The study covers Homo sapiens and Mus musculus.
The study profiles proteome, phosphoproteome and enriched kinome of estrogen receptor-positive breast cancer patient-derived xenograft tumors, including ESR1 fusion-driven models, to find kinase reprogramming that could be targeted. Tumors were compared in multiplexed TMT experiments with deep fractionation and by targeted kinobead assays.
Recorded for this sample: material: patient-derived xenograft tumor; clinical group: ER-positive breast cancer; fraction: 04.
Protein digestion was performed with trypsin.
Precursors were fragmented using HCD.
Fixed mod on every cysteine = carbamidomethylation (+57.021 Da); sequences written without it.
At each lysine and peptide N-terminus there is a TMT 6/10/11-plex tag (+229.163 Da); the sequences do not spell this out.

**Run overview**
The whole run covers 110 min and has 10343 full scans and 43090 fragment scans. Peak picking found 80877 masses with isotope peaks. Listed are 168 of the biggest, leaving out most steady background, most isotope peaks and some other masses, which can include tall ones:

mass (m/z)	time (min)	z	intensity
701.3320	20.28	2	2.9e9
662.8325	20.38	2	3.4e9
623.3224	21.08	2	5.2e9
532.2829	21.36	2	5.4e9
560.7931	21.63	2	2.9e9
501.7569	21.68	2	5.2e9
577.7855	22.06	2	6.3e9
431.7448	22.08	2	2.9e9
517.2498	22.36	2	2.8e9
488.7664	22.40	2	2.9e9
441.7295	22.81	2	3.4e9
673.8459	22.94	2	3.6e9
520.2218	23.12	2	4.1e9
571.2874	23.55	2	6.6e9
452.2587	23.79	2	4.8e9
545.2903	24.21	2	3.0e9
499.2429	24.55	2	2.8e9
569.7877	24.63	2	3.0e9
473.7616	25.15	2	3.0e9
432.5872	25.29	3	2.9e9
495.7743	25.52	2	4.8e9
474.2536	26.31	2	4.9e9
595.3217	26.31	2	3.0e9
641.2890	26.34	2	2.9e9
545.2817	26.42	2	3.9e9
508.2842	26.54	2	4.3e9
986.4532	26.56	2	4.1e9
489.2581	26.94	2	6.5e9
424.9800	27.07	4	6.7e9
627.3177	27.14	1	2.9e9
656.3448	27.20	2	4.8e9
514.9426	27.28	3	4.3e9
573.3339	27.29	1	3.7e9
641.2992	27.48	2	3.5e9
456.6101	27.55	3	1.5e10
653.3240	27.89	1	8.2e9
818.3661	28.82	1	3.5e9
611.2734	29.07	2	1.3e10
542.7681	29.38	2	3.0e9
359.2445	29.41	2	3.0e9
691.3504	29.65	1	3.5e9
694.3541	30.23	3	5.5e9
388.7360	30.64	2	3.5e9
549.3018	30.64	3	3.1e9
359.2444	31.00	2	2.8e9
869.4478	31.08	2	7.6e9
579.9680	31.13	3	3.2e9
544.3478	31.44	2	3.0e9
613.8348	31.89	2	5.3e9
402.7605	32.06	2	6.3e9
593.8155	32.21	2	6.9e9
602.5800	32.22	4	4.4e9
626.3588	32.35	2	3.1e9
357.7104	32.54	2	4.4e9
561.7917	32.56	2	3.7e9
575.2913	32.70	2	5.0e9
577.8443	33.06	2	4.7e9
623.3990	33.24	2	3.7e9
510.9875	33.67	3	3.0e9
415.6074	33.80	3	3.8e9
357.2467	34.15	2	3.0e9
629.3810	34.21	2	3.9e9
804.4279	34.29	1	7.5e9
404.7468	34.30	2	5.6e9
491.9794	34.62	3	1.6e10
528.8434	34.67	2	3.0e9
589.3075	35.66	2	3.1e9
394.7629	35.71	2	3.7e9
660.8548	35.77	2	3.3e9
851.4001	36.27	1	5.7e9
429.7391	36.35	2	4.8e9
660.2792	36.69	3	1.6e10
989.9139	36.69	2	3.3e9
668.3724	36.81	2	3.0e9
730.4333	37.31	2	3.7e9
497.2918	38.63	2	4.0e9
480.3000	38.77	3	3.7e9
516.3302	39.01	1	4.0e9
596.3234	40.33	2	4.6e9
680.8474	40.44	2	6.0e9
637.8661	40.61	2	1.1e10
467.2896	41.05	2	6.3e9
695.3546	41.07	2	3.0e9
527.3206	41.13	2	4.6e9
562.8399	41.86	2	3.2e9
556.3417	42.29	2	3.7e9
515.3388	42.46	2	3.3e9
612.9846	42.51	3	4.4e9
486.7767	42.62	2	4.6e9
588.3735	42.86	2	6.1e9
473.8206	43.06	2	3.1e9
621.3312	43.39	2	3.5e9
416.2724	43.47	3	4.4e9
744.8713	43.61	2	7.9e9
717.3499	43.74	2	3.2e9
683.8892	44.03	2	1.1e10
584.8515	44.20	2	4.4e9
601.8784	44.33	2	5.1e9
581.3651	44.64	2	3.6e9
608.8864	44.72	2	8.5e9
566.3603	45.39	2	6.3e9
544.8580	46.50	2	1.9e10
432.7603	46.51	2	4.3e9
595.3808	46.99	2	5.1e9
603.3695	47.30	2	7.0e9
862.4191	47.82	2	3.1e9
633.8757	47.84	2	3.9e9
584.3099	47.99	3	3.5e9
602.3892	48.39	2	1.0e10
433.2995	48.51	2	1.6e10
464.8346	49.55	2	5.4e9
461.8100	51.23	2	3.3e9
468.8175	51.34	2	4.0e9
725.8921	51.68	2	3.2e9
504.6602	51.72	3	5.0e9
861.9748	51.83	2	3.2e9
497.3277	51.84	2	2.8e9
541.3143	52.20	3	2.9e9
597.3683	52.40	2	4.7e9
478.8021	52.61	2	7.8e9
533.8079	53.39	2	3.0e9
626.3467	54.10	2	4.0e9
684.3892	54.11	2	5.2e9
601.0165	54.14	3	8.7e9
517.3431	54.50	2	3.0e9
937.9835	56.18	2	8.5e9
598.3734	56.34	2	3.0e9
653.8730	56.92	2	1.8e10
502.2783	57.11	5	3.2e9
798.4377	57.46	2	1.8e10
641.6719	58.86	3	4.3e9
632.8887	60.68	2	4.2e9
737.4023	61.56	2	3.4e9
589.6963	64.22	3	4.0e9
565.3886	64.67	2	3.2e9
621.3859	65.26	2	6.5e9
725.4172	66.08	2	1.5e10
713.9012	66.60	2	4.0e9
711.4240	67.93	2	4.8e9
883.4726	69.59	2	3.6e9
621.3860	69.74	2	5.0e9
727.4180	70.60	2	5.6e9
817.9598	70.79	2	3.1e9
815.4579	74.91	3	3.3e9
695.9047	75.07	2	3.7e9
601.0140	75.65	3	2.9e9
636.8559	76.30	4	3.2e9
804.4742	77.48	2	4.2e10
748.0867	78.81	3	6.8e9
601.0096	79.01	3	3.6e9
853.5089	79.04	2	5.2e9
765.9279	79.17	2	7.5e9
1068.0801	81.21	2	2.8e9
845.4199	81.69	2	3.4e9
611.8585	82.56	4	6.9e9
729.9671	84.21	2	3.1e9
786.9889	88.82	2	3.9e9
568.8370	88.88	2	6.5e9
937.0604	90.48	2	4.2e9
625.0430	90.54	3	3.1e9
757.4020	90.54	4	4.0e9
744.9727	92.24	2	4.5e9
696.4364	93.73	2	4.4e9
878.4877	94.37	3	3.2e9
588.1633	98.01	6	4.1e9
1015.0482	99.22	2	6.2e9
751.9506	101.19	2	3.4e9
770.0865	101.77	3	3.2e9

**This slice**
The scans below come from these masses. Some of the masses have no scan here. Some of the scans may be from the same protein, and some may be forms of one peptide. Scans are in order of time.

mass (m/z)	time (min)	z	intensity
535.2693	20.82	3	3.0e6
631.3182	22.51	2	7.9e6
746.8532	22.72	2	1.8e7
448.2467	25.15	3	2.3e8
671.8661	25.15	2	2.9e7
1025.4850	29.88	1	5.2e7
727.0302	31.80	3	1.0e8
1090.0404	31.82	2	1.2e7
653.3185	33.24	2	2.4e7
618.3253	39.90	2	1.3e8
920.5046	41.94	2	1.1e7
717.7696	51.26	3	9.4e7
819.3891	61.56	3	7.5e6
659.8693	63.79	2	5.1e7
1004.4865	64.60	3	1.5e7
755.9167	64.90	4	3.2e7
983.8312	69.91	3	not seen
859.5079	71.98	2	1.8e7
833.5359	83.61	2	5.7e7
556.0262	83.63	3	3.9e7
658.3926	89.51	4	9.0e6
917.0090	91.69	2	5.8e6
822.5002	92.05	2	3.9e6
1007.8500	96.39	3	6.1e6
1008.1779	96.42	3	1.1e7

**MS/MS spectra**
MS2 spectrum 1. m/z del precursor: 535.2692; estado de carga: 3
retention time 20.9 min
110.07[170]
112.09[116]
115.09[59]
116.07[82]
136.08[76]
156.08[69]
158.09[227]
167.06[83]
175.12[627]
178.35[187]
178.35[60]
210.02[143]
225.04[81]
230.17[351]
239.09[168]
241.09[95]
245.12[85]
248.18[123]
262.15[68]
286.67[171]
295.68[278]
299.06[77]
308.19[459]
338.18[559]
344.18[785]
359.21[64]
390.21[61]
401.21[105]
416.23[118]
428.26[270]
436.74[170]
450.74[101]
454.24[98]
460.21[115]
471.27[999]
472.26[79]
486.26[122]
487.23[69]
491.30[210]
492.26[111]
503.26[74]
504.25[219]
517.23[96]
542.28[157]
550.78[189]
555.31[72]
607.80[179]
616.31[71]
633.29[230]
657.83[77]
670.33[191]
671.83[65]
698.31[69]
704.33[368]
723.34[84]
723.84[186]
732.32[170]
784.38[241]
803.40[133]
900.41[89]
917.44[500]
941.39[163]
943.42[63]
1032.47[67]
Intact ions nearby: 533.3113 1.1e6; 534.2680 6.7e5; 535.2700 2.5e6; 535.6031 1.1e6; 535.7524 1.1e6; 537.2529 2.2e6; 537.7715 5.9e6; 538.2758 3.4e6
Leading candidate: GERN(deam)NVAENQSR
Match confidence: 99%
Identified fragments: 112.09 Imm-R-NH3, 158.09 y1-NH3, 175.12 y1, 230.17 intact tag, 245.12 y2-NH3, 262.15 y2, 286.67 b3++, 344.18 b4++, 390.21 y3, 401.21 b5++, 416.23 b2, 450.74 b6++, 486.26 b7++, 487.23 y4-NH3, 504.25 y4, 550.78 b8++, 555.31 b3-NH3, 607.80 b9++, 633.29 y5, 670.33 b4-NH3, 671.83 b10++, 704.33 y6, 784.38 b5-NH3, 803.40 y7, 900.41 y8-NH3, 917.44 y8, 1032.47 y9

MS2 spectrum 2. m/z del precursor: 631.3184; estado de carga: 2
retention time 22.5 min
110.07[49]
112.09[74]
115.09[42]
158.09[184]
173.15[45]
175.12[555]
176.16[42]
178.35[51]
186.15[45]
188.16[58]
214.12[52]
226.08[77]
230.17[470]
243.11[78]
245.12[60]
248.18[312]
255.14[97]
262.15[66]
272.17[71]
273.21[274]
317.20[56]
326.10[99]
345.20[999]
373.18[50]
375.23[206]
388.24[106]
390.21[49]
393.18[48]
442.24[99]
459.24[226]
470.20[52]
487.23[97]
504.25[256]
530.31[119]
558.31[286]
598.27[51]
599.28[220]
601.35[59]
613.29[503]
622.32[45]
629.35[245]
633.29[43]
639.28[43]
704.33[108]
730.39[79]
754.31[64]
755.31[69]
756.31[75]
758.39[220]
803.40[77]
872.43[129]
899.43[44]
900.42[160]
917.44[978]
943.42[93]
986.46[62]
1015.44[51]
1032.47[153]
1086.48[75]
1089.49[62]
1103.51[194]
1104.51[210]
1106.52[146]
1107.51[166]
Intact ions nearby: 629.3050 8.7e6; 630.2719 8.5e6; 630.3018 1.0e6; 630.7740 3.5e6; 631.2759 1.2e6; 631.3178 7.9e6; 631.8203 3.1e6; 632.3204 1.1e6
Against scan 1, this peptide measures about 342.16 Da lighter. Shared peaks include scan 1's y1, y2, y3, y4, y5, y6, y7 and y8.
Leading candidate: N(deam)NVAENQSR
Match confidence: 99%
Identified fragments: 112.09 Imm-R-NH3, 158.09 y1-NH3, 175.12 y1, 214.12 NV internal, 230.17 intact tag, 243.11 NQ internal, 245.12 y2-NH3, 262.15 y2, 317.20 a1, 345.20 b1, 373.18 y3-NH3, 390.21 y3, 459.24 b2, 487.23 y4-NH3, 504.25 y4, 530.31 a3, 558.31 b3, 601.35 a4, 622.32 precursor-H2O++, 629.35 b4, 633.29 y5, 704.33 y6, 730.39 a5, 758.39 b5, 803.40 y7, 872.43 b6, 899.43 y8-H2O, 900.42 y8-NH3, 917.44 y8

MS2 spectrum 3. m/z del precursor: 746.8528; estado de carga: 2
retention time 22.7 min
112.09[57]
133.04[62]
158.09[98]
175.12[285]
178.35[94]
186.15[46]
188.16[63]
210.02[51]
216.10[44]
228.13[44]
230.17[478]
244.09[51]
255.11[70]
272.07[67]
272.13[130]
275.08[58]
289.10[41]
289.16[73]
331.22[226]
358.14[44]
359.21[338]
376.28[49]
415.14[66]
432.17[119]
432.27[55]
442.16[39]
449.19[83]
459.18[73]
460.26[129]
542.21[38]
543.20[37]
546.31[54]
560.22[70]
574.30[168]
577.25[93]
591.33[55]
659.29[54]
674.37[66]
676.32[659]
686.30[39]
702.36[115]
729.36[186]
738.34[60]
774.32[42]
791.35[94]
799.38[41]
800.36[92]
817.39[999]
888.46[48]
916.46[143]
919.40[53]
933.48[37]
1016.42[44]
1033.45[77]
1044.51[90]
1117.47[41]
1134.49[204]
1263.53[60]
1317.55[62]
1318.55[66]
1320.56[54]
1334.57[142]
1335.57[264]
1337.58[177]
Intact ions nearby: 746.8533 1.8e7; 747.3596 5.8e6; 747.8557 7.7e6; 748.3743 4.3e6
Leading candidate: ETNQDVQCNR
Match confidence: 99%
Identified fragments: 112.09 Imm-R-NH3, 133.04 Imm-C(cam), 158.09 y1-NH3, 175.12 y1, 216.10 TN internal, 228.13 VQ internal, 230.17 intact tag, 244.09 QD internal, 272.13 y2-NH3, 275.08 CN internal, 289.10 QC internal, 289.16 y2, 331.22 a1, 358.14 NQD internal, 359.21 b1, 432.17 y3-NH3, 432.27 a2, 449.19 y3, 459.18 TNQD internal, 460.26 b2, 546.31 a3, 560.22 y4-NH3, 574.30 b3, 577.25 y4, 659.29 y5-NH3, 674.37 a4, 676.32 y5, 702.36 b4, 738.34 precursor-NH3++, 774.32 y6-NH3, 791.35 y6, 799.38 b5-H2O, 800.36 b5-NH3, 817.39 b5, 888.46 a6, 916.46 b6, 919.40 y7, 1016.42 y8-NH3, 1033.45 y8, 1044.51 b7, 1117.47 y9-NH3, 1134.49 y9

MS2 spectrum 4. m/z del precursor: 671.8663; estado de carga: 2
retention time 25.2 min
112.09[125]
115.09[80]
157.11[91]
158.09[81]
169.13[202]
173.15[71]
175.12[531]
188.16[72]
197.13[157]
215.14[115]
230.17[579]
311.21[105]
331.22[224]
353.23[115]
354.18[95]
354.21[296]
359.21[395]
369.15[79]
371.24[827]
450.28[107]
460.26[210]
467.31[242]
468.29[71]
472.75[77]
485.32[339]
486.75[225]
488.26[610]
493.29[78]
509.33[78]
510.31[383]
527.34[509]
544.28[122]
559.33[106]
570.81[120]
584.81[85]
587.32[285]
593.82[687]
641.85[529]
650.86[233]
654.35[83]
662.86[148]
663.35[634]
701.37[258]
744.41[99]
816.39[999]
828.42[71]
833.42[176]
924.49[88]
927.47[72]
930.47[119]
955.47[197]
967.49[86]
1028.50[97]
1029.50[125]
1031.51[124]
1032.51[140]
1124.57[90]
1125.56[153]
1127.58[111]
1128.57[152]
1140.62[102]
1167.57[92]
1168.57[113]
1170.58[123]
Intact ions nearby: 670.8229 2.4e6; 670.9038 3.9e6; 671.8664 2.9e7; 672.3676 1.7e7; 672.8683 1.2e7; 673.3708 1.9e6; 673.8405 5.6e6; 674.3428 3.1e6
Leading candidate: EEVNDRPVR
Match confidence: 99%
Identified fragments: 112.09 Imm-R-NH3, 157.11 y1-H2O, 158.09 y1-NH3, 169.13 PV-CO internal, 175.12 y1, 197.13 PV internal, 230.17 intact tag, 331.22 a1, 353.23 y3-H2O, 354.21 y3-NH3, 359.21 b1, 371.24 y3, 460.26 a2, 486.75 b6++, 488.26 b2, 509.33 y4-H2O, 510.31 y4-NH3, 527.34 y4, 559.33 a3, 584.81 b8++, 587.32 b3, 662.86 precursor-H2O++, 663.35 precursor-NH3++, 701.37 b4, 816.39 b5, 955.47 b6-NH3, 967.49 y8-NH3

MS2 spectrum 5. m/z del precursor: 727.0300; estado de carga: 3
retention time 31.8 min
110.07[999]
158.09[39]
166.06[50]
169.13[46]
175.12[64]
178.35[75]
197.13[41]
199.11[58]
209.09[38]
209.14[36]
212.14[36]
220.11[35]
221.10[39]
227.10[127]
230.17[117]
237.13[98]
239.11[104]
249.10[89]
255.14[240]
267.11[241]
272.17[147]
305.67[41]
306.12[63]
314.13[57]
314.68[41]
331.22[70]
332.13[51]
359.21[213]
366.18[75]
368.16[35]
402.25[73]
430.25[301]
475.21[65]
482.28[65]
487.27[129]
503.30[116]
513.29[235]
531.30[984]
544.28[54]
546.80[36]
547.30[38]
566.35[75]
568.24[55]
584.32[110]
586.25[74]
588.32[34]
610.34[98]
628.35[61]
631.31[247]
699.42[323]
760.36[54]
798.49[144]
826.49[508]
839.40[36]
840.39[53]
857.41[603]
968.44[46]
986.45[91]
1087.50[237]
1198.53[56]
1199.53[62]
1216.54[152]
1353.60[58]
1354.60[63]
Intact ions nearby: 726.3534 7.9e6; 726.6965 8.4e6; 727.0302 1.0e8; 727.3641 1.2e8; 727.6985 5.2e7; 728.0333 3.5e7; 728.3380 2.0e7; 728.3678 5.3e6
Leading candidate: EATPVVHETEPESGSQPR
Match confidence: 99%
Identified fragments: 110.07 Imm-H, 158.09 y1-NH3, 169.13 PV-CO internal, 175.12 y1, 197.13 PV internal, 199.11 TP internal, 209.09 EP-H2O internal, 209.14 VH-CO internal, 227.10 EP internal, 230.17 intact tag, 237.13 VH internal, 239.11 HE-CO internal, 249.10 HE-H2O internal, 255.14 y2-NH3, 267.11 HE internal, 272.17 y2, 314.13 PES internal, 331.22 a1, 359.21 b1, 366.18 VHE internal, 368.16 HET internal, 402.25 a2, 430.25 b2, 482.28 b7++, 503.30 a3, 513.29 b3-H2O, 531.30 b3, 544.28 y5, 546.80 b8++, 547.30 b8++ 13C, 586.25 PESGSQ internal, 588.32 b9-H2O++, 610.34 b4-H2O, 628.35 b4, 631.31 y6, 760.36 y7, 798.49 a6, 826.49 b6, 839.40 y8-H2O, 840.39 y8-NH3, 857.41 y8, 968.44 y9-H2O, 986.45 y9, 1087.50 y10, 1198.53 y11-H2O, 1199.53 y11-H2O 13C, 1216.54 y11, 1353.60 y12, 1354.60 y12 13C

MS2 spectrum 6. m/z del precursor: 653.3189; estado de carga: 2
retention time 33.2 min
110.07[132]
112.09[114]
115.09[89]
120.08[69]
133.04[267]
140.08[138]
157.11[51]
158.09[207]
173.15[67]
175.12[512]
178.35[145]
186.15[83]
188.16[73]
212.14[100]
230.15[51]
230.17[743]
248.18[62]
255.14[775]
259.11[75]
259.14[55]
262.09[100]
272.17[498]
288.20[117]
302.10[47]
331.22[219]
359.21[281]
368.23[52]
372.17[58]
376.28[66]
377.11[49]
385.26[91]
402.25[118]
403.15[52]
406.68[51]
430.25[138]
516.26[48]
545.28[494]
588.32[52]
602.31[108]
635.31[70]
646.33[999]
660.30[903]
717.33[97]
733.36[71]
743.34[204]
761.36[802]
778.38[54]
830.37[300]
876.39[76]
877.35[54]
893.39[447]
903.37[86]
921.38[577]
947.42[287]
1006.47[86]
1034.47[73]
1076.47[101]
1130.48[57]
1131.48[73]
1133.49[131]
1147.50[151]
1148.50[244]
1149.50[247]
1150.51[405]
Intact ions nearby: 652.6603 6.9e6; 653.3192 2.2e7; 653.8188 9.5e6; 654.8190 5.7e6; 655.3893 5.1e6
Leading candidate: EADDTCIPR
Match confidence: 99%
Identified fragments: 112.09 Imm-R-NH3, 133.04 Imm-C(cam), 157.11 y1-H2O, 158.09 y1-NH3, 175.12 y1, 230.17 intact tag, 255.14 y2-NH3, 262.09 TC internal, 272.17 y2, 302.10 ADD internal, 331.22 a1, 359.21 b1, 368.23 y3-NH3, 377.11 DTC internal, 385.26 y3, 403.15 ADDT internal, 430.25 b2, 545.28 b3, 646.33 y5, 660.30 b4, 733.36 a5, 743.34 b5-H2O, 761.36 b5, 876.39 y7, 893.39 a6, 903.37 b6-H2O, 921.38 b6, 947.42 y8, 1006.47 a7, 1034.47 b7

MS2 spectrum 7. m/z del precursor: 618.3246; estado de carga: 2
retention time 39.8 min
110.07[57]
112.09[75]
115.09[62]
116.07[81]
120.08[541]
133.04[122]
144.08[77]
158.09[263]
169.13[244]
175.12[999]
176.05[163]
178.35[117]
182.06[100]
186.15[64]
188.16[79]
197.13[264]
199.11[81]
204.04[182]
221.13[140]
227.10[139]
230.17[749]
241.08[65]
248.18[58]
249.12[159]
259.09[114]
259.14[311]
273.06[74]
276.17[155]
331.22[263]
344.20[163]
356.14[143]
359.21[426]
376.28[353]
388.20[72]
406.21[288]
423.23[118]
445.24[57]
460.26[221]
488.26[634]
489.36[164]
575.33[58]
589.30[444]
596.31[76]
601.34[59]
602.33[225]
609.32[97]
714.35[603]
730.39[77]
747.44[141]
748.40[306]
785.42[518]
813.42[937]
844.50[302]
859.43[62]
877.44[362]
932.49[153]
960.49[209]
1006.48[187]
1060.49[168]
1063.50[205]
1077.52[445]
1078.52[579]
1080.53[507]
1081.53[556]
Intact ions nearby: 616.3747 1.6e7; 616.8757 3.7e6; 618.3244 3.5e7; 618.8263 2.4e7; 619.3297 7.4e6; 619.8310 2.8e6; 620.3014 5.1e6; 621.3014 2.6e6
Leading candidate: EEEPVFTR
Match confidence: 98%
Identified fragments: 112.09 Imm-R-NH3, 120.08 Imm-F, 158.09 y1-NH3, 169.13 PV-CO internal, 175.12 y1, 197.13 PV internal, 199.11 EP-CO internal, 221.13 FT-CO internal, 227.10 EP internal, 230.17 intact tag, 241.08 EE-H2O internal, 249.12 FT internal, 259.09 EE internal, 259.14 y2-NH3, 276.17 y2, 331.22 a1, 344.20 PVF internal, 356.14 EEP internal, 359.21 b1, 406.21 y3-NH3, 423.23 y3, 445.24 PVFT internal, 460.26 a2, 488.26 b2, 589.30 a3, 601.34 y5-H2O, 602.33 y5-NH3, 609.32 precursor-H2O++, 714.35 b4, 730.39 y6-H2O, 748.40 y6, 785.42 a5, 813.42 b5, 859.43 y7-H2O, 877.44 y7, 932.49 a6, 960.49 b6

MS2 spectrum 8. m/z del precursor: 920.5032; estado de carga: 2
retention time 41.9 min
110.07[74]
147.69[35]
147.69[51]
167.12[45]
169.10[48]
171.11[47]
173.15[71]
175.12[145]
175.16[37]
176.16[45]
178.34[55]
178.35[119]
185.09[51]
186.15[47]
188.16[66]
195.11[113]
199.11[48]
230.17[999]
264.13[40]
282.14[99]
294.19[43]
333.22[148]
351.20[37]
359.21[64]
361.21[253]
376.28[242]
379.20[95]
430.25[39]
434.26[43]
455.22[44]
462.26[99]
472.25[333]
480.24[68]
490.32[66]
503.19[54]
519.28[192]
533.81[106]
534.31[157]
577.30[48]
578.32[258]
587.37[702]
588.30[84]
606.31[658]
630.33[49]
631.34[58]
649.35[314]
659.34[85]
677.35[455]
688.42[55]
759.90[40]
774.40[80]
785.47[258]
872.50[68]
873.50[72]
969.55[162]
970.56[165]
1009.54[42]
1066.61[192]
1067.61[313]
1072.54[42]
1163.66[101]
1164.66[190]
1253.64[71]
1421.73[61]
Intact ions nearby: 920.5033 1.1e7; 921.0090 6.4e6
Leading candidate: MTGSAPPPSPTPNK
Match confidence: 99%
Identified fragments: 167.12 PP-CO internal, 169.10 AP internal, 171.11 PT-CO internal, 185.09 PS internal, 195.11 PP internal, 199.11 PT internal, 230.17 intact tag, 264.13 PPS-H2O internal, 282.14 PPS internal, 333.22 a1, 361.21 b1, 376.28 y1, 379.20 PPPS internal, 434.26 a2, 462.26 b2, 480.24 PPSPT internal, 490.32 y2, 519.28 b3, 533.81 y8++, 577.30 PPPSPT internal, 578.32 a4, 587.37 y3, 588.30 b4-H2O, 606.31 b4, 649.35 a5, 659.34 b5-H2O, 677.35 b5, 688.42 y4, 774.40 b6, 785.47 y5, 872.50 y6, 873.50 y6 13C, 969.55 y7, 970.56 y7 13C, 1066.61 y8, 1163.66 y9, 1253.64 b11

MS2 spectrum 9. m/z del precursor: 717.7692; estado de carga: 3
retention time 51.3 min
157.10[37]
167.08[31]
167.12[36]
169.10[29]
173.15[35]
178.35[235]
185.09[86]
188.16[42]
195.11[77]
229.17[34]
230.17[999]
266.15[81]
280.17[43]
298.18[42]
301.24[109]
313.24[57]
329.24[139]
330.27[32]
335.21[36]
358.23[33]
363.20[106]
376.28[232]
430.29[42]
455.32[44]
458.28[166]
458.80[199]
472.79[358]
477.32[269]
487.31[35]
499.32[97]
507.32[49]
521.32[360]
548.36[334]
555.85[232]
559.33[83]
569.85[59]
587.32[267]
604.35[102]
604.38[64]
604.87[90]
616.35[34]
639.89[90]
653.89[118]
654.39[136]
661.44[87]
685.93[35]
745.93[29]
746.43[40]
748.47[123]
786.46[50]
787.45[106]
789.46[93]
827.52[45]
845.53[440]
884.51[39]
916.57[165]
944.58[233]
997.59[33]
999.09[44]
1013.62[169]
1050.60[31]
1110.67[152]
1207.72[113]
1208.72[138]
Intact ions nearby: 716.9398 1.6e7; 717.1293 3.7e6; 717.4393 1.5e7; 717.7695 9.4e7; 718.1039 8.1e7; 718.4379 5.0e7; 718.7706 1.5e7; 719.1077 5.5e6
Leading candidate: VEEKPPPAPSIATK
Match confidence: 99%
Identified fragments: 157.10 PS-CO internal, 167.08 PS-H2O internal, 167.12 PP-CO internal, 169.10 PA internal, 185.09 PS internal, 195.11 PP internal, 230.17 intact tag, 266.15 PPA internal, 280.17 PSI-H2O internal, 298.18 PSI internal, 301.24 a1, 329.24 b1, 363.20 PPPA internal, 376.28 y1, 430.29 a2, 455.32 KP internal, 458.28 b2, 472.79 b4++, 477.32 y2, 487.31 EK internal, 521.32 b5++, 548.36 y3, 559.33 a3, 569.85 b6++, 587.32 b3, 616.35 EEK internal, 653.89 b8++, 654.39 b8++ 13C, 661.44 y4, 745.93 b10++, 746.43 b10++ 13C, 748.47 y5, 827.52 y6-H2O, 845.53 y6, 944.58 b4, 1013.62 y8, 1110.67 y9, 1207.72 y10, 1208.72 y10 13C

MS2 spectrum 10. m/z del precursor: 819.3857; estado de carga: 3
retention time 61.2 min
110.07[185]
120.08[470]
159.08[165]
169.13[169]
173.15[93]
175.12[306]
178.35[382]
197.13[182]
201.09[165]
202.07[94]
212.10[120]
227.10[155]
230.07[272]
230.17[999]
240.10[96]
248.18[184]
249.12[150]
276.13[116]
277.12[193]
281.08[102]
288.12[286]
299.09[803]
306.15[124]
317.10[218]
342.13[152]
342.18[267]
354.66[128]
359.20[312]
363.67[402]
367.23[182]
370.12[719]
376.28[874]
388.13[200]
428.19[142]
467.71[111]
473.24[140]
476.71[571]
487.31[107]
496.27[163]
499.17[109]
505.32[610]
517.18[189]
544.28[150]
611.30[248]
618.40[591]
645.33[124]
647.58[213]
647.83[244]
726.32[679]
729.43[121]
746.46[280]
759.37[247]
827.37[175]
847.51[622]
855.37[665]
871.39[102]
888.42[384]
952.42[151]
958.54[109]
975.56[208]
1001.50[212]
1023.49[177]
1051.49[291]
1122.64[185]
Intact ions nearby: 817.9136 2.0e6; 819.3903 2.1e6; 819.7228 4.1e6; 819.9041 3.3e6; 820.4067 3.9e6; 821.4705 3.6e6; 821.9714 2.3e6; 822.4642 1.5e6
Leading candidate: HEDDEPVFEQIENTANPSR
Match confidence: 99%
Identified fragments: 110.07 Imm-H, 120.08 Imm-F, 175.12 y1, 230.17 intact tag, 306.15 b3++, 342.13 DEP internal, 342.18 y3-NH3, 354.66 b4-H2O++, 359.20 y3, 363.67 b4++, 367.23 b1, 428.19 b5++, 467.71 b6-H2O++, 473.24 y4, 476.71 b6++, 496.27 b2, 544.28 y5, 611.30 b3, 645.33 y6, 726.32 b4, 759.37 y7, 827.37 a5, 855.37 b5, 871.39 y8-NH3, 888.42 y8, 952.42 b6, 1001.50 y9, 1023.49 a7, 1051.49 b7

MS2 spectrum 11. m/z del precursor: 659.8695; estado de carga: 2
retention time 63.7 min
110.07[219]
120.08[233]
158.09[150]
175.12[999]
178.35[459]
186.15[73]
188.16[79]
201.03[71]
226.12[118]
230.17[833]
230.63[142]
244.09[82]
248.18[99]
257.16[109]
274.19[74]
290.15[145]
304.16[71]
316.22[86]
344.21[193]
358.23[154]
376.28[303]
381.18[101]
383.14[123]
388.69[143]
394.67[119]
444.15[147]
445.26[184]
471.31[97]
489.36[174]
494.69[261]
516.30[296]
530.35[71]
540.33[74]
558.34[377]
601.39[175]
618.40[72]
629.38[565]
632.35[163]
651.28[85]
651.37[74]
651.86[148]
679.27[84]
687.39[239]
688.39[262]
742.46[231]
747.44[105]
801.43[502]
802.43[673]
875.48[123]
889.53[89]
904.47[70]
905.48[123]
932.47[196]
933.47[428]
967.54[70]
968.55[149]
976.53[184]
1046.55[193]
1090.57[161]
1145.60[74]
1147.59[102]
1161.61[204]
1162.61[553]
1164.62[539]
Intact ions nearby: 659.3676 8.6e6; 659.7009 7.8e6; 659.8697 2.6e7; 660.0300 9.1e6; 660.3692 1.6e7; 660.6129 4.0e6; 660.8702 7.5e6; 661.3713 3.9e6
Leading candidate: NTLENMLVR
Match confidence: 99%
Identified fragments: 158.09 y1-NH3, 175.12 y1, 230.17 intact tag, 257.16 y2-NH3, 274.19 y2, 316.22 a1, 344.21 b1, 445.26 b2, 530.35 a3, 540.33 b3-H2O, 558.34 b3, 632.35 y5, 687.39 b4, 801.43 b5, 904.47 a6, 932.47 b6

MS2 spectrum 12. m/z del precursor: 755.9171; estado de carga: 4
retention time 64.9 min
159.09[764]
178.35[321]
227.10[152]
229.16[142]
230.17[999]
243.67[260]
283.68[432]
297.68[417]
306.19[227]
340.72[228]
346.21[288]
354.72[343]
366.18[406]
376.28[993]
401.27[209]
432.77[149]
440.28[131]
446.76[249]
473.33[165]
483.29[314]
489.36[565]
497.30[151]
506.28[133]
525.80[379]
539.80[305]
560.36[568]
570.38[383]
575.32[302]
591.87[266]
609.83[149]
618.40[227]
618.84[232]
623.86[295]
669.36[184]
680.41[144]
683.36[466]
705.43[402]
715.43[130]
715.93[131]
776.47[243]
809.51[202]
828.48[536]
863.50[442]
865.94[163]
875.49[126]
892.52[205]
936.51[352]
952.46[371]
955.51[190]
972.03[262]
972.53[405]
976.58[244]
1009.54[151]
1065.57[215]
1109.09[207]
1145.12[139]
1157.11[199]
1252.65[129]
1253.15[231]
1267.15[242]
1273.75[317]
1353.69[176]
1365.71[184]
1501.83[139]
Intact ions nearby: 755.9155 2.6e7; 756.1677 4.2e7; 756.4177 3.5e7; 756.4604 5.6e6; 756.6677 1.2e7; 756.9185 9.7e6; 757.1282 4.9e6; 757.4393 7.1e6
Leading candidate: GR(me)GPPPSWASEPERPSILSASELK
Match confidence: 90%
Identified fragments: 159.09 Imm-W, 227.10 EP internal, 229.16 b2++, 230.17 intact tag, 297.68 b4-NH3++, 306.19 b4++, 346.21 b5-NH3++, 354.72 b5++, 376.28 y1, 440.28 b2-NH3, 446.76 b7++, 489.36 y2, 497.30 b3-NH3, 539.80 b8++, 575.32 b9++, 609.83 b10-H2O++, 618.40 y3, 618.84 b10++, 683.36 b11++, 705.43 y4, 715.43 y11++, 715.93 y11++ 13C, 776.47 y5, 828.48 y13++, 863.50 y6, 865.94 b14-NH3++, 875.49 b7-NH3, 892.52 b7, 936.51 y15++, 972.03 y16++, 972.53 y16++ 13C, 976.58 y7, 1157.11 y19++, 1273.75 y10, 1365.71 b11

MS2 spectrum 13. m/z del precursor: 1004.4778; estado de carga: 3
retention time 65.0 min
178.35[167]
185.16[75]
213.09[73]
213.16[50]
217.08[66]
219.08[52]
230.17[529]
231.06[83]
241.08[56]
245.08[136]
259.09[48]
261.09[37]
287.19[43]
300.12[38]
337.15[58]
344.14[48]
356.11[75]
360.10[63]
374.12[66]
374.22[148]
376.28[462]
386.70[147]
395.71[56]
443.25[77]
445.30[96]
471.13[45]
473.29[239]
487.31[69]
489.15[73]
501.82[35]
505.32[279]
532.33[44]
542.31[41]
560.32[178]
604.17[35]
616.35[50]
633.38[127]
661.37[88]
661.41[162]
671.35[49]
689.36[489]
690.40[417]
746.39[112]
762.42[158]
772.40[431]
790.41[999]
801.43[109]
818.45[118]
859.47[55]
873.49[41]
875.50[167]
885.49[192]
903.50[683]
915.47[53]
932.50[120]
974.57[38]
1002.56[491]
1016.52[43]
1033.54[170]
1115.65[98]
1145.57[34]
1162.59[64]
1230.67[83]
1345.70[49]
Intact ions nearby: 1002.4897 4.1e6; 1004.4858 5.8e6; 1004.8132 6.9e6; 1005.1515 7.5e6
Leading candidate: GSVSETIVIDDEEDMETNQGQEK
Match confidence: 99%
Identified fragments: 185.16 IV-CO internal, 213.16 IV internal, 217.08 SE internal, 230.17 intact tag, 231.06 DD internal, 241.08 EE-H2O internal, 245.08 DE internal, 259.09 EE internal, 261.09 ME internal, 287.19 b1, 344.14 IDD internal, 356.11 DEE-H2O internal, 360.10 DDE internal, 374.12 DEE internal, 374.22 b2, 376.28 y1, 443.25 ETIV internal, 445.30 a3, 473.29 b3, 487.31 y2-H2O, 489.15 DDEE internal, 505.32 y2, 532.33 a4, 542.31 b4-H2O, 560.32 b4, 616.35 y3-NH3, 633.38 y3, 661.37 a5, 671.35 b5-H2O, 689.36 b5, 690.40 y4, 762.42 a6, 772.40 b6-H2O, 790.41 b6, 801.43 y5-NH3, 818.45 y5, 875.50 a7, 885.49 b7-H2O, 903.50 b7, 915.47 y6-NH3, 932.50 y6, 974.57 a8, 1002.56 b8, 1016.52 y7-NH3, 1033.54 y7, 1115.65 b9, 1145.57 y8-NH3, 1162.59 y8, 1230.67 b10, 1345.70 b11

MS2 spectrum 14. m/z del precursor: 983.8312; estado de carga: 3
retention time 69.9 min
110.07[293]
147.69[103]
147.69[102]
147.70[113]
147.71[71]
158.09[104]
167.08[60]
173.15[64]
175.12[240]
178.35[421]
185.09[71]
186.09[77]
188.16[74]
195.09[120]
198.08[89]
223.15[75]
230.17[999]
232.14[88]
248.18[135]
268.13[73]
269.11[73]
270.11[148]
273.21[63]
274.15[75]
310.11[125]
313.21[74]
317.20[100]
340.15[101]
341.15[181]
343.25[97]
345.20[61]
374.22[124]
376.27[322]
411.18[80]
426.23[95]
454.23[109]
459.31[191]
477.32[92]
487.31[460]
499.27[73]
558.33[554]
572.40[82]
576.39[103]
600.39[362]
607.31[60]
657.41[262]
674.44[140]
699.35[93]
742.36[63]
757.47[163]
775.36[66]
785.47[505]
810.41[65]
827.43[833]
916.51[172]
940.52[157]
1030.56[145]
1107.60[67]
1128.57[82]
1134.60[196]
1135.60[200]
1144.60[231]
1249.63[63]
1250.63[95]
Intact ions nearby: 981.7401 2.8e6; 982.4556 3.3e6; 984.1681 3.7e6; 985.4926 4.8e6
Leading candidate: SGLLGQMNNPSTNGVN(deam)GHLPGDALAAGR at M+1
Match confidence: 85%
Competing matches: another sequence or form (15%)
Identified fragments: 110.07 Imm-H, 158.09 y1-NH3, 167.08 PS-H2O internal, 175.12 y1, 185.09 PS internal, 186.09 GQ internal, 195.09 GH internal, 230.17 intact tag, 232.14 y2, 270.11 PGD internal, 310.11 N(deam)GH internal, 317.20 b1, 341.15 PGDA internal, 374.22 b2, 454.23 PGDAL internal, 459.31 a3, 487.31 b3, 558.33 y6, 572.40 a4, 600.39 b4, 657.41 b5, 757.47 a6, 785.47 b6, 810.41 y9-NH3, 827.43 y9, 916.51 b7, 940.52 y10, 1030.56 b8, 1134.60 y12, 1135.60 y12 13C, 1144.60 b9, 1249.63 y13, 1250.63 y13 13C

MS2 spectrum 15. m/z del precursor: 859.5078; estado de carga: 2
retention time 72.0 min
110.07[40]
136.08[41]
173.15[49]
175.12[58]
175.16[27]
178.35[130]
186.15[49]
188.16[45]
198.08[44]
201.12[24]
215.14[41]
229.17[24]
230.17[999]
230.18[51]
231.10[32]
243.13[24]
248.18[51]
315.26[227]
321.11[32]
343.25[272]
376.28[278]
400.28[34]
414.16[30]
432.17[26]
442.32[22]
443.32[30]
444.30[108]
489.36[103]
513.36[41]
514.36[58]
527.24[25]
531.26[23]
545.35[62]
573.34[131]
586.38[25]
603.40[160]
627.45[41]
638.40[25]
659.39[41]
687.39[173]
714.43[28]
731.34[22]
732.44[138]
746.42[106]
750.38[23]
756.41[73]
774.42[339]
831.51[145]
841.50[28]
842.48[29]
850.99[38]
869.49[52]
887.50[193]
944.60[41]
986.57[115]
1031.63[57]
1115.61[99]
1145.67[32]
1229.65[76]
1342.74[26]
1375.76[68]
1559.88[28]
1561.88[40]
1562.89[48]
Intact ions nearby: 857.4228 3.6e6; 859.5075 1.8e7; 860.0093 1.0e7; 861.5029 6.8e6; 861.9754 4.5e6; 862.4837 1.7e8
Leading candidate: ITENSIVENLK
Match confidence: 99%
Identified fragments: 201.12 SI internal, 230.17 intact tag, 231.10 TE internal, 315.26 a1, 343.25 b1, 376.28 y1, 432.17 TENS internal, 444.30 b2, 489.36 y2, 545.35 a3, 573.34 b3, 586.38 y3-NH3, 603.40 y3, 659.39 a4, 687.39 b4, 714.43 y4-H2O, 732.44 y4, 746.42 a5, 756.41 b5-H2O, 774.42 b5, 831.51 y5, 850.99 precursor-NH3++, 869.49 b6-H2O, 887.50 b6, 944.60 y6, 986.57 b7, 1031.63 y7, 1115.61 b8, 1145.67 y8, 1229.65 b9, 1342.74 b10, 1375.76 y10

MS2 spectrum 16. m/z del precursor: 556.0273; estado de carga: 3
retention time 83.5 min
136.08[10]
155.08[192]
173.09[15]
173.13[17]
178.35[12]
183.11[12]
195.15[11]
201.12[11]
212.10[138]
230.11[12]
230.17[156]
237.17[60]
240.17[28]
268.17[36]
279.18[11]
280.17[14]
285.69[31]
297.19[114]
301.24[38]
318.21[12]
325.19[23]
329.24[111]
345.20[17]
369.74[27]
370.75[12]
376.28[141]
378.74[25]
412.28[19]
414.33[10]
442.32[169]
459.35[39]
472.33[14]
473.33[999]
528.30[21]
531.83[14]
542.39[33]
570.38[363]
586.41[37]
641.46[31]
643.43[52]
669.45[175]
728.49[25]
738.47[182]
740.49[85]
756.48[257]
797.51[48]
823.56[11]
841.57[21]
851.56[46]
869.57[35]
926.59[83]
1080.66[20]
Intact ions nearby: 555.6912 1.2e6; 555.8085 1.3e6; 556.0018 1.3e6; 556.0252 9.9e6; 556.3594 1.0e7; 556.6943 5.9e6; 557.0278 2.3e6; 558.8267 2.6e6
Leading candidate: VLQVSIGPGLPK
Match confidence: 99%
Identified fragments: 155.08 GP internal, 173.13 SI-CO internal, 183.11 SI-H2O internal, 201.12 SI internal, 212.10 GPG internal, 230.17 intact tag, 237.17 y2++, 268.17 IGP internal, 301.24 a1, 325.19 IGPG internal, 329.24 b1, 370.75 y5++, 376.28 y1, 414.33 a2, 442.32 b2, 473.33 y2, 542.39 a3, 570.38 b3, 586.41 y3, 641.46 a4, 643.43 y4, 669.45 b4, 728.49 a5, 738.47 b5-H2O, 740.49 y5, 756.48 b5, 797.51 y6, 841.57 a6, 851.56 b6-H2O, 869.57 b6, 926.59 b7, 1080.66 b9

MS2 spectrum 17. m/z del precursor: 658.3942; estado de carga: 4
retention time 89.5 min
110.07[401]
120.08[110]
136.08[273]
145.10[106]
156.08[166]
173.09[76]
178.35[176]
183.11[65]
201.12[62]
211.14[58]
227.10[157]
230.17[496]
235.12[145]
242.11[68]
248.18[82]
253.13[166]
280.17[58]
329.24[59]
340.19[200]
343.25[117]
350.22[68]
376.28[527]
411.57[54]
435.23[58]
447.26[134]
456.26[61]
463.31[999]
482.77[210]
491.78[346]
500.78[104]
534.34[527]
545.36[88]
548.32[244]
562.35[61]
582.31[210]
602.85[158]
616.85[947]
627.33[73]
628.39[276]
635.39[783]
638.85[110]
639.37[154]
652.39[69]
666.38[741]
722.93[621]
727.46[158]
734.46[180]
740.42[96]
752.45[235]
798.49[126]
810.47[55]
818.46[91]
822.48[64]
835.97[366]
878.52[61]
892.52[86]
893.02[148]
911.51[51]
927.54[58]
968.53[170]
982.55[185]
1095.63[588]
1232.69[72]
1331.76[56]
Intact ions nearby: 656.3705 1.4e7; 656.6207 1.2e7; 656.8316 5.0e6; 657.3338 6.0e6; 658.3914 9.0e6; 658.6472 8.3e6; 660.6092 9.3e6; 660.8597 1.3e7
Leading candidate: IHSGSVTALHVLPELLVTASK
Match confidence: 99%
Identified fragments: 110.07 Imm-H, 145.10 TA-CO internal, 173.09 TA internal, 183.11 VT-H2O internal, 201.12 VT internal, 211.14 LP internal, 227.10 PE internal, 230.17 intact tag, 340.19 LPE internal, 343.25 b1, 350.22 LHV internal, 376.28 y1, 411.57 b10+++, 447.26 b7-H2O++, 456.26 b7++, 463.31 y2, 482.77 b8-H2O++, 491.78 b8++, 534.34 y3, 548.32 b9++, 616.85 b10++, 635.39 y4, 666.38 b11++, 722.93 b12++, 734.46 y5, 810.47 b6, 835.97 b14++, 892.52 b15++, 893.02 b15++ 13C, 911.51 b7, 982.55 b8, 1095.63 b9, 1232.69 b10, 1331.76 b11

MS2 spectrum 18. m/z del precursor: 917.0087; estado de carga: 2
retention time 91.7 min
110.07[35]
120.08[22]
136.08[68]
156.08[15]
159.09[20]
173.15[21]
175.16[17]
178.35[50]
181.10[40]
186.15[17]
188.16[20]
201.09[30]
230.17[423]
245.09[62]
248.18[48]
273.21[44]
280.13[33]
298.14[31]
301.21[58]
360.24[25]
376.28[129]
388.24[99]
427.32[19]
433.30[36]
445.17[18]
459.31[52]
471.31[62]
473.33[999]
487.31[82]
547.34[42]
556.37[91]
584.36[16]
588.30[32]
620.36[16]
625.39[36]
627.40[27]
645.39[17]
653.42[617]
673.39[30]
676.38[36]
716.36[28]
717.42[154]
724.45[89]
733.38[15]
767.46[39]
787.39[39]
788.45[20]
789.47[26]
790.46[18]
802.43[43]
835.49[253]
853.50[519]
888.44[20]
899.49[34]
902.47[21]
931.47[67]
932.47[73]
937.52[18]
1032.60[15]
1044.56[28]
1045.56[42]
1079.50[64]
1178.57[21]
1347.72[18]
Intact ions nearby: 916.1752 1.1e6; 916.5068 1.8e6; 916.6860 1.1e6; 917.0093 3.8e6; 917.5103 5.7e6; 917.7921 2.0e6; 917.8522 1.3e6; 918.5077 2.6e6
Leading candidate: ASVWEELIENGK
Match confidence: 99%
Identified fragments: 159.09 Imm-W, 230.17 intact tag, 273.21 a1, 301.21 b1, 360.24 a2, 376.28 y1, 388.24 b2, 433.30 y2, 459.31 a3, 487.31 b3, 547.34 y3, 645.39 a4, 673.39 b4, 676.38 y4, 789.47 y5, 802.43 b5, 931.47 b6, 932.47 b6 13C, 1044.56 b7

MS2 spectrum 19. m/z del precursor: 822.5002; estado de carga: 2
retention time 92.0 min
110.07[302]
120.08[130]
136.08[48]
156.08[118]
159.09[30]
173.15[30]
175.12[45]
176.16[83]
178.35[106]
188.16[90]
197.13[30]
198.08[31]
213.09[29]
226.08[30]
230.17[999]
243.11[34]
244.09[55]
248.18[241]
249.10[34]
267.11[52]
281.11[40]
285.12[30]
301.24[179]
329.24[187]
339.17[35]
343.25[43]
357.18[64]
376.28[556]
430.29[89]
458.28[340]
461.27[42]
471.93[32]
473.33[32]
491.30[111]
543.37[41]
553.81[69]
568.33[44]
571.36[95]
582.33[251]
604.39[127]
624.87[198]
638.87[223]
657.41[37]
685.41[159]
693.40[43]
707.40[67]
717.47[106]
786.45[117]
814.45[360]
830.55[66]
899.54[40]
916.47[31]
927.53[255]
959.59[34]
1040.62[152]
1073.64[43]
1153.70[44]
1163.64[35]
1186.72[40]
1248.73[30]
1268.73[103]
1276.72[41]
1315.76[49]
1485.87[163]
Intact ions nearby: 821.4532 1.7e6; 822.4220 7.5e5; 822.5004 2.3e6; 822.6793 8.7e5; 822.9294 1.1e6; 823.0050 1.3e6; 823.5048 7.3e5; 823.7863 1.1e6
Leading candidate: GERLELLIDK
Match confidence: 90%
Identified fragments: 230.17 intact tag, 376.28 y1, 491.30 y2, 604.39 y3, 685.41 b4, 717.47 y4, 814.45 b5, 830.55 y5, 927.53 b6, 959.59 y6, 1040.62 b7, 1153.70 b8, 1268.73 b9

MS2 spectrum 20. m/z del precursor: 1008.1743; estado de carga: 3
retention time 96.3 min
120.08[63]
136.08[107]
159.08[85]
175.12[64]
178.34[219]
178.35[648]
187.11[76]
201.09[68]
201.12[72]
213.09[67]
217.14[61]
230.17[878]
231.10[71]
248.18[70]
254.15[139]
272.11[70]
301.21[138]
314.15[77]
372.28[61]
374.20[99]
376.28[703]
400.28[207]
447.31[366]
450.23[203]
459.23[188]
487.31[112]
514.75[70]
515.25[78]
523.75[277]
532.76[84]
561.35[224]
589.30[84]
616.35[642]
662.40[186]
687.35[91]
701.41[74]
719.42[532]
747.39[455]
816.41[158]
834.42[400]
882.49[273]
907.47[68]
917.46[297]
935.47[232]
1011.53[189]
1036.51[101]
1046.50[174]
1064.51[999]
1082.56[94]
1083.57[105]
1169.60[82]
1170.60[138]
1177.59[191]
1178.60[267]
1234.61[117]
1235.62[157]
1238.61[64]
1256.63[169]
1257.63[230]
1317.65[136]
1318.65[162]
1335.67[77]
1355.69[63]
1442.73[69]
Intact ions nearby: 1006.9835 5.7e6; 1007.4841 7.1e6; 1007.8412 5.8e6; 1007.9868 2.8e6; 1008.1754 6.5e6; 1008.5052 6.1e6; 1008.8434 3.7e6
Leading candidate: AVSEMSTEIGTMISVSSAEYGTNAK at M+1
Match confidence: 99%
Identified fragments: 136.08 Imm-Y, 159.08 GT internal, 187.11 VS internal, 201.09 AE internal, 201.12 IS internal, 213.09 TE-H2O internal, 230.17 intact tag, 231.10 TE internal, 301.21 b1, 372.28 a2, 376.28 y1, 400.28 b2, 447.31 y2, 487.31 b3, 561.35 y3, 616.35 b4, 662.40 y4, 701.41 y5-H2O, 719.42 y5, 747.39 b5, 816.41 b6-H2O, 834.42 b6, 882.49 y6, 907.47 a7, 917.46 b7-H2O, 935.47 b7, 1011.53 y7, 1036.51 a8, 1046.50 b8-H2O, 1064.51 b8, 1082.56 y8, 1083.57 y8 13C, 1169.60 y9, 1170.60 y9 13C, 1177.59 b9, 1178.60 b9 13C, 1234.61 b10, 1235.62 b10 13C, 1238.61 y10-H2O, 1256.63 y10, 1257.63 y10 13C, 1317.65 b11-H2O, 1318.65 b11-H2O 13C, 1335.67 b11, 1355.69 y11, 1442.73 y12

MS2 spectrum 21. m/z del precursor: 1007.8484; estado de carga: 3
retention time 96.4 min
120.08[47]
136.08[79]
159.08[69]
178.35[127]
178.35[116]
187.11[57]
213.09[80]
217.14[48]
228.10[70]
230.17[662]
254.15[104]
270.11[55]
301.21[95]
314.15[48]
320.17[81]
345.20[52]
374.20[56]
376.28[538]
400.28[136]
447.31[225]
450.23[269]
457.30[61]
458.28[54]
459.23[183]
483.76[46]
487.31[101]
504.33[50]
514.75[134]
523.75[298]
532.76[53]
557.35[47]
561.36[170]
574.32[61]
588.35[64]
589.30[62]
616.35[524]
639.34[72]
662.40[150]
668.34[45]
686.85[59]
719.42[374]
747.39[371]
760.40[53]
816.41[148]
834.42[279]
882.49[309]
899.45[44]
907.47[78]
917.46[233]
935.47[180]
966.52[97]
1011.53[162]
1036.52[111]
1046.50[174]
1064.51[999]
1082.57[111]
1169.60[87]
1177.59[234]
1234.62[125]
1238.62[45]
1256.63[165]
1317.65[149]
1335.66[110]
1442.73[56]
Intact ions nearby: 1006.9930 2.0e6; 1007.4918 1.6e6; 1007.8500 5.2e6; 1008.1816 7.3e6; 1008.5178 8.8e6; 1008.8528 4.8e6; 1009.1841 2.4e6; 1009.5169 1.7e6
Leading candidate: AVSEMSTEIGTMISVSSAEYGTNAK
Match confidence: 90%
Identified fragments: 136.08 Imm-Y, 159.08 GT internal, 187.11 VS internal, 230.17 intact tag, 301.21 b1, 376.28 y1, 400.28 b2, 447.31 y2, 487.31 b3, 561.36 y3, 588.35 a4, 616.35 b4, 662.40 y4, 719.42 y5, 747.39 b5, 816.41 b6-H2O, 834.42 b6, 882.49 y6, 907.47 a7, 917.46 b7-H2O, 935.47 b7, 1011.53 y7, 1036.52 a8, 1046.50 b8-H2O, 1064.51 b8, 1082.57 y8, 1169.60 y9, 1177.59 b9, 1234.62 b10, 1238.62 y10-H2O, 1256.63 y10, 1317.65 b11-H2O, 1335.66 b11, 1442.73 y12

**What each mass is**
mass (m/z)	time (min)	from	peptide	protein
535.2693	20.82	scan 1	GERN(deam)NVAENQSR	Fkbp4
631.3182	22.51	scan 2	N(deam)NVAENQSR	Fkbp4
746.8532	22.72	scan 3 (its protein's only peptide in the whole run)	ETNQDVQCNR	ESCO1 (rests on one peptide)
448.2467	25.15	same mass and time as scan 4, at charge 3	EEVNDRPVR	PRRC2C
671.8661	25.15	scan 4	EEVNDRPVR	PRRC2C
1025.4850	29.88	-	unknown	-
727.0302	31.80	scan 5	EATPVVHETEPESGSQPR	PRRC2C
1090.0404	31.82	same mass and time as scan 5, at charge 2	EATPVVHETEPESGSQPR	PRRC2C
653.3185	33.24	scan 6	EADDTCIPR	TEP1
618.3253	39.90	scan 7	EEEPVFTR	PRRC2C
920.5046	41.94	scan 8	MTGSAPPPSPTPNK	ZMYM2
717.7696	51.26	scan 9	VEEKPPPAPSIATK	PRRC2C
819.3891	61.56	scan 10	HEDDEPVFEQIENTANPSR	ZMYM2
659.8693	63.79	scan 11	NTLENMLVR	ZMYM2
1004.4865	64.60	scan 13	GSVSETIVIDDEEDMETNQGQEK	ZMYM2
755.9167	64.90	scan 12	GR(me)GPPPSWASEPERPSILSASELK	PRRC2C
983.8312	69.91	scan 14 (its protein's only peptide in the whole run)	SGLLGQMNNPSTNGVN(deam)GHLPGDALAAGR at M+1	MED4 (rests on one peptide)
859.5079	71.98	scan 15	ITENSIVENLK	MYO1E
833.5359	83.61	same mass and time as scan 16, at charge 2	VLQVSIGPGLPK	MYO1E
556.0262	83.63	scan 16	VLQVSIGPGLPK	MYO1E
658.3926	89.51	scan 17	IHSGSVTALHVLPELLVTASK	TEP1
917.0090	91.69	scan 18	ASVWEELIENGK	TEP1
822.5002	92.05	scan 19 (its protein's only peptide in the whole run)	GERLELLIDK	VAMP7 (rests on one peptide)
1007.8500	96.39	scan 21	AVSEMSTEIGTMISVSSAEYGTNAK	PRRC2C
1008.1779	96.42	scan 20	AVSEMSTEIGTMISVSSAEYGTNAK at M+1	PRRC2C

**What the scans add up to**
- Scans 1 and 2: 2 peptides of Peptidyl-prolyl cis-trans isomerase FKBP4 (Fkbp4, P30416, Mus musculus). These scans cover residues 442-453 of its 458 residues.
- Scans 4, 5, 7, 9, 12, 20 and 21: 6 peptides of Protein PRRC2C (PRRC2C, Q9Y520, Homo sapiens). These scans cover residues 280-303, 623-630, 639-656, 1003-1011, 2160-2184 and 2864-2877 of its 2896 residues.
- Scans 6, 17 and 18: 3 peptides of Telomerase protein component 1 (TEP1, Q99973, Homo sapiens). These scans cover residues 509-520, 2270-2278 and 2553-2573 of its 2627 residues.
- Scans 8, 10, 11 and 13: 4 peptides of Zinc finger MYM-type protein 2 (ZMYM2, Q9UBW7, Homo sapiens). These scans cover residues 111-133, 830-843, 1283-1301 and 1349-1357 of its 1377 residues.
- Scans 15 and 16: 2 peptides of Unconventional myosin-Ie (MYO1E, Q12965, Homo sapiens). These scans cover residues 30-40 and 915-926 of its 1108 residues.